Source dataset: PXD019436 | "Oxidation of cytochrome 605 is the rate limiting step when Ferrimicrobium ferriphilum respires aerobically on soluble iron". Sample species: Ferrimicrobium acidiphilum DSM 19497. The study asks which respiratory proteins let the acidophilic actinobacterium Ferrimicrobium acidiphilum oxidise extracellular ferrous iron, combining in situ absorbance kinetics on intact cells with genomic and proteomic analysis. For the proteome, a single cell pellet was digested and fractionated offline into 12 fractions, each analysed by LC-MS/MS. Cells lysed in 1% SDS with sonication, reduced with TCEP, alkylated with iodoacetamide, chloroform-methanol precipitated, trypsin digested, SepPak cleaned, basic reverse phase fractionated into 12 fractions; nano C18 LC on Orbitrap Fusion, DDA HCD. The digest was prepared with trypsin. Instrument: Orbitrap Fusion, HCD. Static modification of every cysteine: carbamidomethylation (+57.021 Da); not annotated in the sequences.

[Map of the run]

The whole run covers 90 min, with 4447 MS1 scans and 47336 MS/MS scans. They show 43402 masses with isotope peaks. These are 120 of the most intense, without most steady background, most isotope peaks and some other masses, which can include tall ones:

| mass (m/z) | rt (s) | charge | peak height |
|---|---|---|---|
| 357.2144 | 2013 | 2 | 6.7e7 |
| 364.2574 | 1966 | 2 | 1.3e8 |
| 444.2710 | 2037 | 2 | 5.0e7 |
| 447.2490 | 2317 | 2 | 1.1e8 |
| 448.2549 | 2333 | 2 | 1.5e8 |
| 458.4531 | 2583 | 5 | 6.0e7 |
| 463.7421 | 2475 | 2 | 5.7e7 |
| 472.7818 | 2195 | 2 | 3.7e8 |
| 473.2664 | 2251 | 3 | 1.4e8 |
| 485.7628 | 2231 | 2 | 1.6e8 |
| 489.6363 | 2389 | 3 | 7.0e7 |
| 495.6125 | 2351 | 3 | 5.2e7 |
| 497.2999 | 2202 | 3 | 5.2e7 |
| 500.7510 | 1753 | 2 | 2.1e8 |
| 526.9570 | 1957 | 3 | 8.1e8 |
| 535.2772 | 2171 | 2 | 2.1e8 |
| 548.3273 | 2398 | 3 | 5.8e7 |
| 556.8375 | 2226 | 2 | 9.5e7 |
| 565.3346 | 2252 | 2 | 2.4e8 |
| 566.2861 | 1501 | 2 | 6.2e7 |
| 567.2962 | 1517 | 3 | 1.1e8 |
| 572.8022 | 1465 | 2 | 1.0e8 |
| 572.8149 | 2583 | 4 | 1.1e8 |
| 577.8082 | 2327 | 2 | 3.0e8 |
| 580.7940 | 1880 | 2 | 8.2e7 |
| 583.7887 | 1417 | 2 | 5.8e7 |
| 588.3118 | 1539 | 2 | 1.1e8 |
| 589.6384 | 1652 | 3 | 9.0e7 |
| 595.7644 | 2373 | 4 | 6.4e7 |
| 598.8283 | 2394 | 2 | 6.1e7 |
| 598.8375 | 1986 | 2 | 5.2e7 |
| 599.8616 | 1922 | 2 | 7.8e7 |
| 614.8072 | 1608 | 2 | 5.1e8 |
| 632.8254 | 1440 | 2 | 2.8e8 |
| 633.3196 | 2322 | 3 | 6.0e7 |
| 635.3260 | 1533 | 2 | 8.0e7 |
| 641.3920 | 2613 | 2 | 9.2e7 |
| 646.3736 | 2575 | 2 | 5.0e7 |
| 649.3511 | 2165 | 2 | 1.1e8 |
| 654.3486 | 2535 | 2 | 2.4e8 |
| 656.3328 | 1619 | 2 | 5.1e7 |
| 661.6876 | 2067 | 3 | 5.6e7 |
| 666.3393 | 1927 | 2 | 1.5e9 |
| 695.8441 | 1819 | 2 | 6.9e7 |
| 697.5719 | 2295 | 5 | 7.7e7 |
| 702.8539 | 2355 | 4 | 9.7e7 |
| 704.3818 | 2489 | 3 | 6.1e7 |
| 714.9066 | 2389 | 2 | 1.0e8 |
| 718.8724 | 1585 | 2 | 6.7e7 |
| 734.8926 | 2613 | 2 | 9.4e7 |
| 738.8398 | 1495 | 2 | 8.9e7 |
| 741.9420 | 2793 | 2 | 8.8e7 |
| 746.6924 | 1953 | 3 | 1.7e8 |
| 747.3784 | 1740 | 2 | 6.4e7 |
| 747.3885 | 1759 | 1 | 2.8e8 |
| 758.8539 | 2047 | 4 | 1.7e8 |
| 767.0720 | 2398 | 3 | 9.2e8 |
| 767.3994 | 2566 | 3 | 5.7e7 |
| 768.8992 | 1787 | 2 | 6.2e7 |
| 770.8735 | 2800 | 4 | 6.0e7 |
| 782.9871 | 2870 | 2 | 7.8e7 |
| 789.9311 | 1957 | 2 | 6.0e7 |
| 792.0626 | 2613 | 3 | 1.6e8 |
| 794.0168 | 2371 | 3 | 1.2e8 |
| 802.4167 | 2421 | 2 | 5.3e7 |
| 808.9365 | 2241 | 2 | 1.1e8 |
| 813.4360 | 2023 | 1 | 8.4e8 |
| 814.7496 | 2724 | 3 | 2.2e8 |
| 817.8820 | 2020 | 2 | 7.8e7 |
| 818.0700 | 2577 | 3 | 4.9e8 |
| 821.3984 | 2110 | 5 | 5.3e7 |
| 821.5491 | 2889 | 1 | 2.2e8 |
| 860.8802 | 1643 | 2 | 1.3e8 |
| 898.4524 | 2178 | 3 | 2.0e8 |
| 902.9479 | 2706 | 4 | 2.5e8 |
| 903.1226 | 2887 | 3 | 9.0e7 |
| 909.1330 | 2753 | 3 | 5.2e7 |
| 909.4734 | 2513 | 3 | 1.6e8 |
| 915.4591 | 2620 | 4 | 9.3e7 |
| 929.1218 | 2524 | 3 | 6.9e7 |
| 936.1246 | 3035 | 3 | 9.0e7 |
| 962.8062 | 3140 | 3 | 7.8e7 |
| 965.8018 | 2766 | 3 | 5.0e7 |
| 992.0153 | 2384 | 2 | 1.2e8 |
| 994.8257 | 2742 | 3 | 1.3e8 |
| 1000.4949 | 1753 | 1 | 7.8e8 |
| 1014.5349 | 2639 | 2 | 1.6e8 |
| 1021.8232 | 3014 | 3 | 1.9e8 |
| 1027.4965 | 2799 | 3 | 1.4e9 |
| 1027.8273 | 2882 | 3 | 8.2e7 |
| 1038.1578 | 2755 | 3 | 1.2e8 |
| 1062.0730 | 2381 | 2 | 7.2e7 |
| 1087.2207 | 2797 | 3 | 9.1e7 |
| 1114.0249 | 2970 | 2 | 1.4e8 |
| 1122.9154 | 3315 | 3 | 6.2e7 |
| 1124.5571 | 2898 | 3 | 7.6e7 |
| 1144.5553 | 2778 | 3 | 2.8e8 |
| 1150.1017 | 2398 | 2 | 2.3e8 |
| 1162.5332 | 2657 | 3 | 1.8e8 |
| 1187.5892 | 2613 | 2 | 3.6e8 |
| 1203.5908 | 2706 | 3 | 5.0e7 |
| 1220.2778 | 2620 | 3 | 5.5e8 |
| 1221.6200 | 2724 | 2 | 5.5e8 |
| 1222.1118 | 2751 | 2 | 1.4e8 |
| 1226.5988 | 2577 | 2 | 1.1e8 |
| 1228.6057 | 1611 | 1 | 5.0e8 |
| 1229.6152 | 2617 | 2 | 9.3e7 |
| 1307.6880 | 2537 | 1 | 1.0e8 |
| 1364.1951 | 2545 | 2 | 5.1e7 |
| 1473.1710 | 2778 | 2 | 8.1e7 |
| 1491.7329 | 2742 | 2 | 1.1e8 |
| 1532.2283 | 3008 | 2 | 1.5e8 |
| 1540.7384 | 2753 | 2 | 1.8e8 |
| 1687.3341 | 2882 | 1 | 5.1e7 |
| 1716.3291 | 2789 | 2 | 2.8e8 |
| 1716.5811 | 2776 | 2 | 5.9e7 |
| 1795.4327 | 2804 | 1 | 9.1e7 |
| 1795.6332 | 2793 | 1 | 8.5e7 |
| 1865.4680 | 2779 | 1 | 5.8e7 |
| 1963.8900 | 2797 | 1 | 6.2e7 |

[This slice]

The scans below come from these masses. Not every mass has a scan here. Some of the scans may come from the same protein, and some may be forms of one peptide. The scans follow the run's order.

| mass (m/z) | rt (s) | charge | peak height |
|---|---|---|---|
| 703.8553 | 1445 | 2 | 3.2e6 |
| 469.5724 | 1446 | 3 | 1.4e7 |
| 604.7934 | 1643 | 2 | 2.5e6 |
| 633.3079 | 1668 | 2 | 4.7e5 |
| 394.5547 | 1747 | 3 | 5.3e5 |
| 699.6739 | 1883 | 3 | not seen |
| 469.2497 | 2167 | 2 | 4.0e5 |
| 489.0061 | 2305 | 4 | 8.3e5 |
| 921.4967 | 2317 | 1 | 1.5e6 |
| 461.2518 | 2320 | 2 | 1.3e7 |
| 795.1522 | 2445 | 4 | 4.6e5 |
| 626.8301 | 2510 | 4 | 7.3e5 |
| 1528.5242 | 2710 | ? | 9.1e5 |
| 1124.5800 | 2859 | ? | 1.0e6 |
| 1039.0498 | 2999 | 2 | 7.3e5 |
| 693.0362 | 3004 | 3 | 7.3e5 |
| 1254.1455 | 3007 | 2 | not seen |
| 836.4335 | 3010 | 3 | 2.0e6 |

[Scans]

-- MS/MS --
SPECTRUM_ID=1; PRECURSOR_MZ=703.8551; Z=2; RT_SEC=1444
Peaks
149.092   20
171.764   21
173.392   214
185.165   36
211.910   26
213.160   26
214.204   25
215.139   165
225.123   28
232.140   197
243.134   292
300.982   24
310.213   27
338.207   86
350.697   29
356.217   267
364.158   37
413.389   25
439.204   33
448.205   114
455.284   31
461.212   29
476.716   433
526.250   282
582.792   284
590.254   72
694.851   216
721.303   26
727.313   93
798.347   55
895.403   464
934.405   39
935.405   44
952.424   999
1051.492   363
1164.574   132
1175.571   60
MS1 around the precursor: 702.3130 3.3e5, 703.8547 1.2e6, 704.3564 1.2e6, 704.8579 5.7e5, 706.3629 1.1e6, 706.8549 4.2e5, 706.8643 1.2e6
Explained peaks: y9+ 952.424; y8+ 895.403; y9++ 476.716; y10+ 1051.492; b2+ 243.134; y11++ 582.792; y10++ 526.250; b3+ 356.217; parent-H2O++ 694.851; y2+ 232.140; a2+ 215.139; y11+ 1164.574; y8++ 448.205; y6+ 727.313; b3-H2O+ 338.207; y5+ 590.254; b11+ 1175.571; y7+ 798.347; y9-NH3+ 935.405; y9-H2O+ 934.405; y6++ 364.158; LV-CO internal 185.165; y8-H2O++ 439.204; b4+ 455.284; y4+ 461.212; b2-H2O+ 225.123; LV internal 213.160
Suggested sequence: EILVGPAHENDGR (99%)
Protein: Putative oxidoreductase (FEAC_05060, A0A0D8FWX2)

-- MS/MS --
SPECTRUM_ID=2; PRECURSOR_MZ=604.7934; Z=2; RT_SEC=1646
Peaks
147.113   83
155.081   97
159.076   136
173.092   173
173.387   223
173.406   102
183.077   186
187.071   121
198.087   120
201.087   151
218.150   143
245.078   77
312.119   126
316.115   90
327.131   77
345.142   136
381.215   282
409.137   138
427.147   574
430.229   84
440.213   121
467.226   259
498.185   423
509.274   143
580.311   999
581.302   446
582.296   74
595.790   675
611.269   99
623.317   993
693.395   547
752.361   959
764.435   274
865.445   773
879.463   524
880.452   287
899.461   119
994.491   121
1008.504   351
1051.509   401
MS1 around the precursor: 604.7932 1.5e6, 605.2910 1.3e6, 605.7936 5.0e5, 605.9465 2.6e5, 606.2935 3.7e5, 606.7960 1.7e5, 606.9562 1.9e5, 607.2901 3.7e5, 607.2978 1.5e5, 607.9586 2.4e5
Explained peaks: y5+ 580.311; parent-H2O++ 595.790; b4-H2O+ 427.147; y6+ 693.395; y8+ 879.463; b5-H2O+ 498.185; y9+ 1008.504; y3+ 381.215; y7+ 764.435; b2-H2O+ 183.077; a2+ 173.092; b2+ 201.087; y4+ 509.274; y2+ 218.150; DA-CO internal 159.076; b3-H2O+ 312.119; DA internal 187.071; b6-H2O+ 611.269; AQ[Deamidated]D internal 316.115; y1+ 147.113; Q[Deamidated]D internal 245.078
Suggested sequence: Q[Deamidated]AQ[Deamidated]DAIAQYAK (99%)
Protein: Small ribosomal subunit protein uS2 (rpsB, A0A0D8FWS9)

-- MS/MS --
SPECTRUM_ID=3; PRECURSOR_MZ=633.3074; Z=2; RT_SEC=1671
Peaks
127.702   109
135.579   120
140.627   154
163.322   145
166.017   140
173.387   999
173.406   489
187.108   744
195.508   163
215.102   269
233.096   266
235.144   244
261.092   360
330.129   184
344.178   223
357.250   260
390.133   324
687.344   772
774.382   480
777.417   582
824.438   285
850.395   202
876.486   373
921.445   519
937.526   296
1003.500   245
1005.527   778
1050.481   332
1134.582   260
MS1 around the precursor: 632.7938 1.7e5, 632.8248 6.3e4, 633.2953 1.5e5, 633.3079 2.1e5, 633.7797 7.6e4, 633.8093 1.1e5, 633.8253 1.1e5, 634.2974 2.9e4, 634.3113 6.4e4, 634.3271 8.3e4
Explained peaks: y8+ 1005.527; y6+ 777.417; y7+ 876.486; b2+ 261.092; b3+ 390.133; a2+ 233.096; y3+ 357.250; y9+ 1134.582
Suggested sequence: MQ[Deamidated]EVYQEPIK (99%)
Protein: Putative oxidoreductase (FEAC_05060, A0A0D8FWX2)

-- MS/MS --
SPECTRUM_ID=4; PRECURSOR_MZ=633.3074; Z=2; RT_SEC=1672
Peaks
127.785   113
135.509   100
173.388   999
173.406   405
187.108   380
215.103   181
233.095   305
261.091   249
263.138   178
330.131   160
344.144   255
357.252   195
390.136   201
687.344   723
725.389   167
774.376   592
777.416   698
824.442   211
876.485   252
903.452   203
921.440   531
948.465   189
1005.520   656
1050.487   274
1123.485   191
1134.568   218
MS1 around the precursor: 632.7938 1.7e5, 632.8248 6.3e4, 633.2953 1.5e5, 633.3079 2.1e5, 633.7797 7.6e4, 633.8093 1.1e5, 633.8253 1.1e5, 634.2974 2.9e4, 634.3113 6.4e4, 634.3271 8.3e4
The same precursor as scan 3 and at about the same time. The peaks in common include that scan's b2+, b3+, y3+, y6+, y7+, y8+ and y9+.
Explained peaks: y6+ 777.416; y8+ 1005.520; a2+ 233.095; y7+ 876.485; b2+ 261.091; y9+ 1134.568; b3+ 390.136; y3+ 357.252
Suggested sequence: MQ[Deamidated]EVYQEPIK (99%)
Protein: Putative oxidoreductase (FEAC_05060, A0A0D8FWX2)

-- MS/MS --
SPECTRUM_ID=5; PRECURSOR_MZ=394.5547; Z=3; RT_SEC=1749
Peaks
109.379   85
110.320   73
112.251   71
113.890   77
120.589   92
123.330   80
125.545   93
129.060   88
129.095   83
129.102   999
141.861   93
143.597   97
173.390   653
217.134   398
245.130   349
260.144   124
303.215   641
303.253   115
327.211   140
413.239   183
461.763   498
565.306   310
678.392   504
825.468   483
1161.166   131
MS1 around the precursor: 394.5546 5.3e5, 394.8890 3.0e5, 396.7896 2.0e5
Explained peaks: y2+ 303.215; y5+ 678.392; y7++ 461.763; y6+ 825.468; PF-CO internal 217.134; PF internal 245.130; y4+ 565.306; y6++ 413.239; b2+ 260.144; y2-NH3++ 143.597
Suggested sequence: MKPFIFDKR (99%)
Protein: Small ribosomal subunit protein uS2 (rpsB, A0A0D8FWS9)

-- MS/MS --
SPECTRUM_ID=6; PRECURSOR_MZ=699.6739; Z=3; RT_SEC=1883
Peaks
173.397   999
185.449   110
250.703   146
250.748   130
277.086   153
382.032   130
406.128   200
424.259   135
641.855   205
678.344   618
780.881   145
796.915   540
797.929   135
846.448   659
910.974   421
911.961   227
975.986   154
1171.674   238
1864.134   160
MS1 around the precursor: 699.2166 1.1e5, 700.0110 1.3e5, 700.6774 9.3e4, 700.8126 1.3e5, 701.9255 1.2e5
Explained peaks: y14++ 846.448; parent-CH4SO+++ 678.344; y13++ 796.915; y15++ 910.974; y10+ 1171.674; y11-H2O++ 641.855; b3+ 406.128; b2+ 277.086
Suggested sequence: M[Oxidation]Q[Deamidated]EVYQ[Deamidated]EPIKESLVTER (90%)
Protein: Putative oxidoreductase (FEAC_05060, A0A0D8FWX2)

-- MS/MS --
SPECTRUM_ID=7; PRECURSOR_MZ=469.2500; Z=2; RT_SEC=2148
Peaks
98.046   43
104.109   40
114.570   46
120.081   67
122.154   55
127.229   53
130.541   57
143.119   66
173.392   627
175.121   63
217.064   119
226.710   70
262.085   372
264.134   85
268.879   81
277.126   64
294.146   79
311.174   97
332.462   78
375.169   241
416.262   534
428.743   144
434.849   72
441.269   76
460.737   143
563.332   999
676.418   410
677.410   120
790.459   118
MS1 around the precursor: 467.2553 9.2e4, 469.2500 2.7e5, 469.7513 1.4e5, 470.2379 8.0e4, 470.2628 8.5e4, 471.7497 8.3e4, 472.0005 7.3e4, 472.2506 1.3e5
Explained peaks: y5+ 563.332; y4+ 416.262; y6+ 676.418; b2+ 262.085; b3+ 375.169; parent-NH3++ 460.737; y7+ 790.459; b3-CH4SO+ 311.174; Imm-F 120.081; y1+ 175.121
Suggested sequence: M[Oxidation]NLFGALR (99%)
Protein: Putative oxidoreductase (FEAC_05060, A0A0D8FWX2)

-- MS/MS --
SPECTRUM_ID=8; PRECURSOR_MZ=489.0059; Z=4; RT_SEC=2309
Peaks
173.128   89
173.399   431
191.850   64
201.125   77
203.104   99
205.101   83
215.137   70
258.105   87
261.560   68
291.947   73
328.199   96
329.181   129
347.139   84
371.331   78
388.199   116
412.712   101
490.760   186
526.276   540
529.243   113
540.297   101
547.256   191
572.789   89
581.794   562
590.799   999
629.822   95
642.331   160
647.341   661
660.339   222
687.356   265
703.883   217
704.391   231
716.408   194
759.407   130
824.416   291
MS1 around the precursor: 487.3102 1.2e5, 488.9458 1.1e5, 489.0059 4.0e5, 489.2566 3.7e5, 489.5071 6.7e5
Explained peaks: y11++ 590.799; y12++ 647.341; y11-H2O++ 581.794; y10++ 526.276; y7+ 824.416; y6+ 687.356; y13++ iso1 704.391; b6+ 660.339; y13++ 703.883; b5+ 547.256; y9++ 490.760; b6-H2O+ 642.331; y14-NH3++ 759.407; y3-NH3+ 329.181; b5-H2O+ 529.243; y7++ 412.712; y5+ 540.297; y3-H2O+ 328.199; a2+ 173.128; MSQ internal 347.139; b2+ 201.125
Suggested sequence: VTMSQLLEAGVHFGHQAK (99%)
Protein: Small ribosomal subunit protein uS2 (rpsB, A0A0D8FWS9)

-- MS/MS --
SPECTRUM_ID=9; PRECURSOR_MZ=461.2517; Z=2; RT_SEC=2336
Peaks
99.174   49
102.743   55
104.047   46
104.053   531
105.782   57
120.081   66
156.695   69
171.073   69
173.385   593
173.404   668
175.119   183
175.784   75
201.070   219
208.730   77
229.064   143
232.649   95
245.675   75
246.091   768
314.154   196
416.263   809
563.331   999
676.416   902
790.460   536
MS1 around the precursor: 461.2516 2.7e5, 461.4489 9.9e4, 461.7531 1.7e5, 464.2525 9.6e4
Relative to scan 7, this peptide measures about 16.00 Da lighter. Shared peaks include scan 7's y1+, y4+, y5+, y6+ and y7+. Shifted by that mass: scan 7's b2+ to 246.091.
Explained peaks: y5+ 563.331; y6+ 676.416; y4+ 416.263; b2+ 246.091; y7+ 790.460; Imm-M 104.053; y1+ 175.119; b2-NH3+ 229.064; Imm-F 120.081
Suggested sequence: MNLFGALR (99%)
Protein: Putative oxidoreductase (FEAC_05060, A0A0D8FWX2)

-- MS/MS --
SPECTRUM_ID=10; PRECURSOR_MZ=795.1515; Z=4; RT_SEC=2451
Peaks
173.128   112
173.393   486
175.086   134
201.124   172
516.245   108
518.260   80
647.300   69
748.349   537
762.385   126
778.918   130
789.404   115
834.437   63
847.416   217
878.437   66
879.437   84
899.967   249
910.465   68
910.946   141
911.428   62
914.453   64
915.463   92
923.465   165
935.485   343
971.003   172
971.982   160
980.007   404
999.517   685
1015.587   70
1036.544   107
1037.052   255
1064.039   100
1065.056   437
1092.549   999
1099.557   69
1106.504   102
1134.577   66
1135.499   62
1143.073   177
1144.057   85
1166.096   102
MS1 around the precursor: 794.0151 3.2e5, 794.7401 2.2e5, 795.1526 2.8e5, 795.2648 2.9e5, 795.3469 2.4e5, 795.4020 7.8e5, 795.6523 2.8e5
Explained peaks: y7+ 748.349; b21++ 1065.056; b19++ 980.007; b20++ iso1 1037.052; y8+ 847.416; b19-H2O++ 971.003; b2+ 201.124; b18++ 923.465; a2+ 173.128; y9-H2O++ 516.245; b20++ 1036.544; b22++ 1166.096; y10+ 1106.504; y5+ 518.260; y6+ 647.300; b18-H2O++ 914.453
Suggested sequence: ISDIHDLPSATFGPHGSLLLGW[Oxidation]VTEQGDAK (40%)
Protein: Ycf48-like protein (FEAC_23920, A0A0D8FUA9), if the peptide is right

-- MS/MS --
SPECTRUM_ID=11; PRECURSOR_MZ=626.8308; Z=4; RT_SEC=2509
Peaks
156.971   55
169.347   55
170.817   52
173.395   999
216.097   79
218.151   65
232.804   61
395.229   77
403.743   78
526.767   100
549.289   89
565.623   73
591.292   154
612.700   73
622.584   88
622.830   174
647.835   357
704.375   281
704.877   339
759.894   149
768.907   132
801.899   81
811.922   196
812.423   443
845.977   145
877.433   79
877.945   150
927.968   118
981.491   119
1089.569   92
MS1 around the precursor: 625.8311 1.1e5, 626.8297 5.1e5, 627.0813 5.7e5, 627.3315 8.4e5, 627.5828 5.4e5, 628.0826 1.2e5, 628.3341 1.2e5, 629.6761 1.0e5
Explained peaks: y12++ 647.835; y13++ iso1 704.877; y13++ 704.375; y15++ 811.922; y11++ 591.292; y14-NH3++ 759.894; y9+ 981.491; y17++ 927.968; y10++ 526.767; b10++ 549.289; y16++ 877.433; y2+ 218.151
Suggested sequence: PDKPLVTMSQLLEAGVHFGHQ[Deamidated]AK (75%)
Protein: Small ribosomal subunit protein uS2 (rpsB, A0A0D8FWS9), if the peptide is right

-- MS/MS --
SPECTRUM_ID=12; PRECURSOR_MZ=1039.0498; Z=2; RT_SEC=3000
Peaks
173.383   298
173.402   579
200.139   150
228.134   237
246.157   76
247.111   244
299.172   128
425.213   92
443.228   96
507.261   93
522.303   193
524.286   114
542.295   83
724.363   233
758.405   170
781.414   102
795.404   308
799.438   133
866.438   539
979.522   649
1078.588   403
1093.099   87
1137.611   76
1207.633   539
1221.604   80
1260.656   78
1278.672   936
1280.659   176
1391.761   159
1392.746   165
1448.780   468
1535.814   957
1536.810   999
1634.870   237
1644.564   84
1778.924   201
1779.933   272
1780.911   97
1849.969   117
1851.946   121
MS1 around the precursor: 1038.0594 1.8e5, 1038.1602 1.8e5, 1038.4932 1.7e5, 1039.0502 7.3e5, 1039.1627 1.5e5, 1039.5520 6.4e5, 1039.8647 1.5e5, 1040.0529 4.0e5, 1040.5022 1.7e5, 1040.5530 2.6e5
Explained peaks: y15+ iso1 1536.810; y15+ 1535.814; y12+ 1278.672; y9+ 979.522; y8+ 866.438; y11+ 1207.633; y14+ 1448.780; y10+ 1078.588; y7+ 795.404; y18+ iso1 1779.933; y16+ 1634.870; b2+ 228.134; y6+ 724.363; y18+ 1778.924; y4+ 522.303; y13+ 1391.761; a2+ 200.139; b9+ 799.438; b3+ 299.172; y19+ 1849.969; b6-H2O+ 524.286; b9-H2O+ 781.414; b5+ 443.228; b5-H2O+ 425.213; b6+ 542.295; y12-H2O+ 1260.656; y2+ 246.157
Suggested sequence: NLAGSVSGLAEVLAASDLYAR (99%)
Protein: Arsenical pump-driving ATPase (arsA3, A0A0D8FSW4)

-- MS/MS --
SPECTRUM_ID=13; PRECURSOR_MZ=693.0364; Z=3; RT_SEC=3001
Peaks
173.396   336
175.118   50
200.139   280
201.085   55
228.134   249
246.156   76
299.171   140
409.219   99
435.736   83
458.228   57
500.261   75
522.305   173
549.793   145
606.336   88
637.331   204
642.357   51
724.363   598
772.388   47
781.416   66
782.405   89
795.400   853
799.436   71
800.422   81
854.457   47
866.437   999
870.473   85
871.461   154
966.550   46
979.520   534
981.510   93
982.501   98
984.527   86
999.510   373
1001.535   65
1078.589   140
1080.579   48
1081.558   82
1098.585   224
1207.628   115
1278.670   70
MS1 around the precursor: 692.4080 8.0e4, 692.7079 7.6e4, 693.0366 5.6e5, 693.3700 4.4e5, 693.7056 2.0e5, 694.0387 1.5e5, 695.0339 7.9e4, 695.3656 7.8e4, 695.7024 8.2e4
Same neutral mass as scan 12, at another charge and at about the same time. Recurring here: that scan's y4+, y6+, y7+, y8+, y9+, y10+, y11+ and y12+.
Explained peaks: y8+ 866.437; y7+ 795.400; y6+ 724.363; y9+ 979.520; b11+ 999.510; a2+ 200.139; b2+ 228.134; b12+ 1098.585; y5+ 637.331; y4+ 522.305; y10+ 1078.589; b3+ 299.171; y11+ 1207.628; y3+ 409.219; b9-NH3+ 782.405; b10+ 870.473; b12-NH3+ 1081.558; y2+ 246.156; b9+ 799.436; y12+ 1278.670; b9-H2O+ 781.416; AE internal 201.085; y1+ 175.118
Suggested sequence: NLAGSVSGLAEVLAASDLYAR (99%)
Protein: Arsenical pump-driving ATPase (arsA3, A0A0D8FSW4)

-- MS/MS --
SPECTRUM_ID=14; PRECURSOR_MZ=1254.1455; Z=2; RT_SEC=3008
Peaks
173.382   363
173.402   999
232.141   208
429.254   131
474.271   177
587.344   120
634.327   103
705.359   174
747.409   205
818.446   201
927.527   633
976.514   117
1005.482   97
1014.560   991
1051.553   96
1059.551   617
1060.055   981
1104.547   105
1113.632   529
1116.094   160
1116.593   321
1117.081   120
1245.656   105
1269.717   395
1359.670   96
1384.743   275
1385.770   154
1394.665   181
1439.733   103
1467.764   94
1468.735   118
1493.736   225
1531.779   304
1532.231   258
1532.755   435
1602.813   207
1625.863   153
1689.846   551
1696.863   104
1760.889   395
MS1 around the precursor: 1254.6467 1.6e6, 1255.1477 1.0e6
Explained peaks: y10+ 1014.560; y21++ iso1 1060.055; y9+ 927.527; y21++ 1059.551; y17+ 1689.846; y11+ 1113.632; y13+ 1269.717; y18+ 1760.889; y22++ iso1 1116.593; y15+ 1531.779; y14+ 1384.743; b14+ 1493.736; y2+ 232.141; y16+ 1602.813; b6+ 747.409; b7+ 818.446; b13+ 1394.665; y4+ 474.271; y22++ 1116.094; PFLA internal 429.254; b9+ 976.514; b5+ 634.327
Suggested sequence: FELPFLASAM[Oxidation]DGVVSPATAIEIGR (99%)
Protein: Putative oxidoreductase (FEAC_05060, A0A0D8FWX2)

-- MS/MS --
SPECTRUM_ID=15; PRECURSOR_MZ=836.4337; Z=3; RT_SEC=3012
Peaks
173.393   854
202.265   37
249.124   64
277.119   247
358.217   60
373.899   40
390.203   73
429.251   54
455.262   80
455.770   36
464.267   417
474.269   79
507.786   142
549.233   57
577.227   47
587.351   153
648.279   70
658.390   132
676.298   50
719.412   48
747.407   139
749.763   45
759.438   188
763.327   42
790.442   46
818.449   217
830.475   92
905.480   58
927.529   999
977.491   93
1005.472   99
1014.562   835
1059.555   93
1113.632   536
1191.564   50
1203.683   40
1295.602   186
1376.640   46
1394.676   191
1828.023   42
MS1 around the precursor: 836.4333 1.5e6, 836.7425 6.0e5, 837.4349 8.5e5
The same neutral mass as scan 14, in a different charge state and at about the same time. The peaks in common include that scan's b6+, b7+, b13+, y4+, y9+, y10+, y11+ and y21++.
Explained peaks: y9+ 927.529; y10+ 1014.562; y11+ 1113.632; y9++ 464.267; b2+ 277.119; b7+ 818.449; b13+ 1394.676; y7+ 759.438; b12+ 1295.602; y5+ 587.351; y10++ 507.786; b6+ 747.407; y6+ 658.390; y21++ 1059.555; y8+ 830.475; y9-H2O++ 455.262; y4+ 474.269; b3+ 390.203; a2+ 249.124; LPF internal 358.217; b8+ 905.480; PFLA internal 429.251; a6+ 719.412
Suggested sequence: FELPFLASAM[Oxidation]DGVVSPATAIEIGR (99%)
Protein: Putative oxidoreductase (FEAC_05060, A0A0D8FWX2)

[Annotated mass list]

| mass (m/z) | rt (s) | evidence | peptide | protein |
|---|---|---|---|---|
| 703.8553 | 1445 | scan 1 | EILVGPAHENDGR | Putative oxidoreductase (A0A0D8FWX2) |
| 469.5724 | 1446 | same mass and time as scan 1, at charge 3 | EILVGPAHENDGR | Putative oxidoreductase (A0A0D8FWX2) |
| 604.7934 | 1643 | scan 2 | Q[Deamidated]AQ[Deamidated]DAIAQYAK | rpsB |
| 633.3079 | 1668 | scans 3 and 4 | MQ[Deamidated]EVYQEPIK | Putative oxidoreductase (A0A0D8FWX2) |
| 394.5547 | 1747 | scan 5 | MKPFIFDKR | rpsB |
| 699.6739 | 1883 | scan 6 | M[Oxidation]Q[Deamidated]EVYQ[Deamidated]EPIKESLVTER | Putative oxidoreductase (A0A0D8FWX2) |
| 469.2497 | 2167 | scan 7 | M[Oxidation]NLFGALR | Putative oxidoreductase (A0A0D8FWX2) |
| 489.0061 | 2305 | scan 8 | VTMSQLLEAGVHFGHQAK | rpsB |
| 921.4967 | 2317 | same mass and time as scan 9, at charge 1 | MNLFGALR | Putative oxidoreductase (A0A0D8FWX2) |
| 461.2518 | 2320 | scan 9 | MNLFGALR | Putative oxidoreductase (A0A0D8FWX2) |
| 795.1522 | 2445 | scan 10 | ISDIHDLPSATFGPHGSLLLGW[Oxidation]VTEQGDAK (only a guess) | Ycf48-like protein (A0A0D8FUA9), if the peptide is right |
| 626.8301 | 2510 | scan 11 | PDKPLVTMSQLLEAGVHFGHQ[Deamidated]AK (uncertain) | rpsB, if the peptide is right |
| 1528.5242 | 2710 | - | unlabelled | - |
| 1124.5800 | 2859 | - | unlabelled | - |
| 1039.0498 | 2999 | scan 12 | NLAGSVSGLAEVLAASDLYAR | arsA3 |
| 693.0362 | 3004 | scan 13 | NLAGSVSGLAEVLAASDLYAR | arsA3 |
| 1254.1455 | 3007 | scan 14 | FELPFLASAM[Oxidation]DGVVSPATAIEIGR | Putative oxidoreductase (A0A0D8FWX2) |
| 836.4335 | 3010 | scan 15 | FELPFLASAM[Oxidation]DGVVSPATAIEIGR | Putative oxidoreductase (A0A0D8FWX2) |

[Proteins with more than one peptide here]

- Scans 1, 3, 4, 6, 7, 9, 14 and 15: 5 peptides of Putative oxidoreductase (FEAC_05060, A0A0D8FWX2). These scans cover residues 46-69, 107-123 and 325-345 of its 387 residues.
- Scans 2, 5 and 8: 3 peptides of Small ribosomal subunit protein uS2 (rpsB, A0A0D8FWS9). These scans cover residues 7-24, 30-38 and 78-88 of its 245 residues. Scan 11 may belong here too.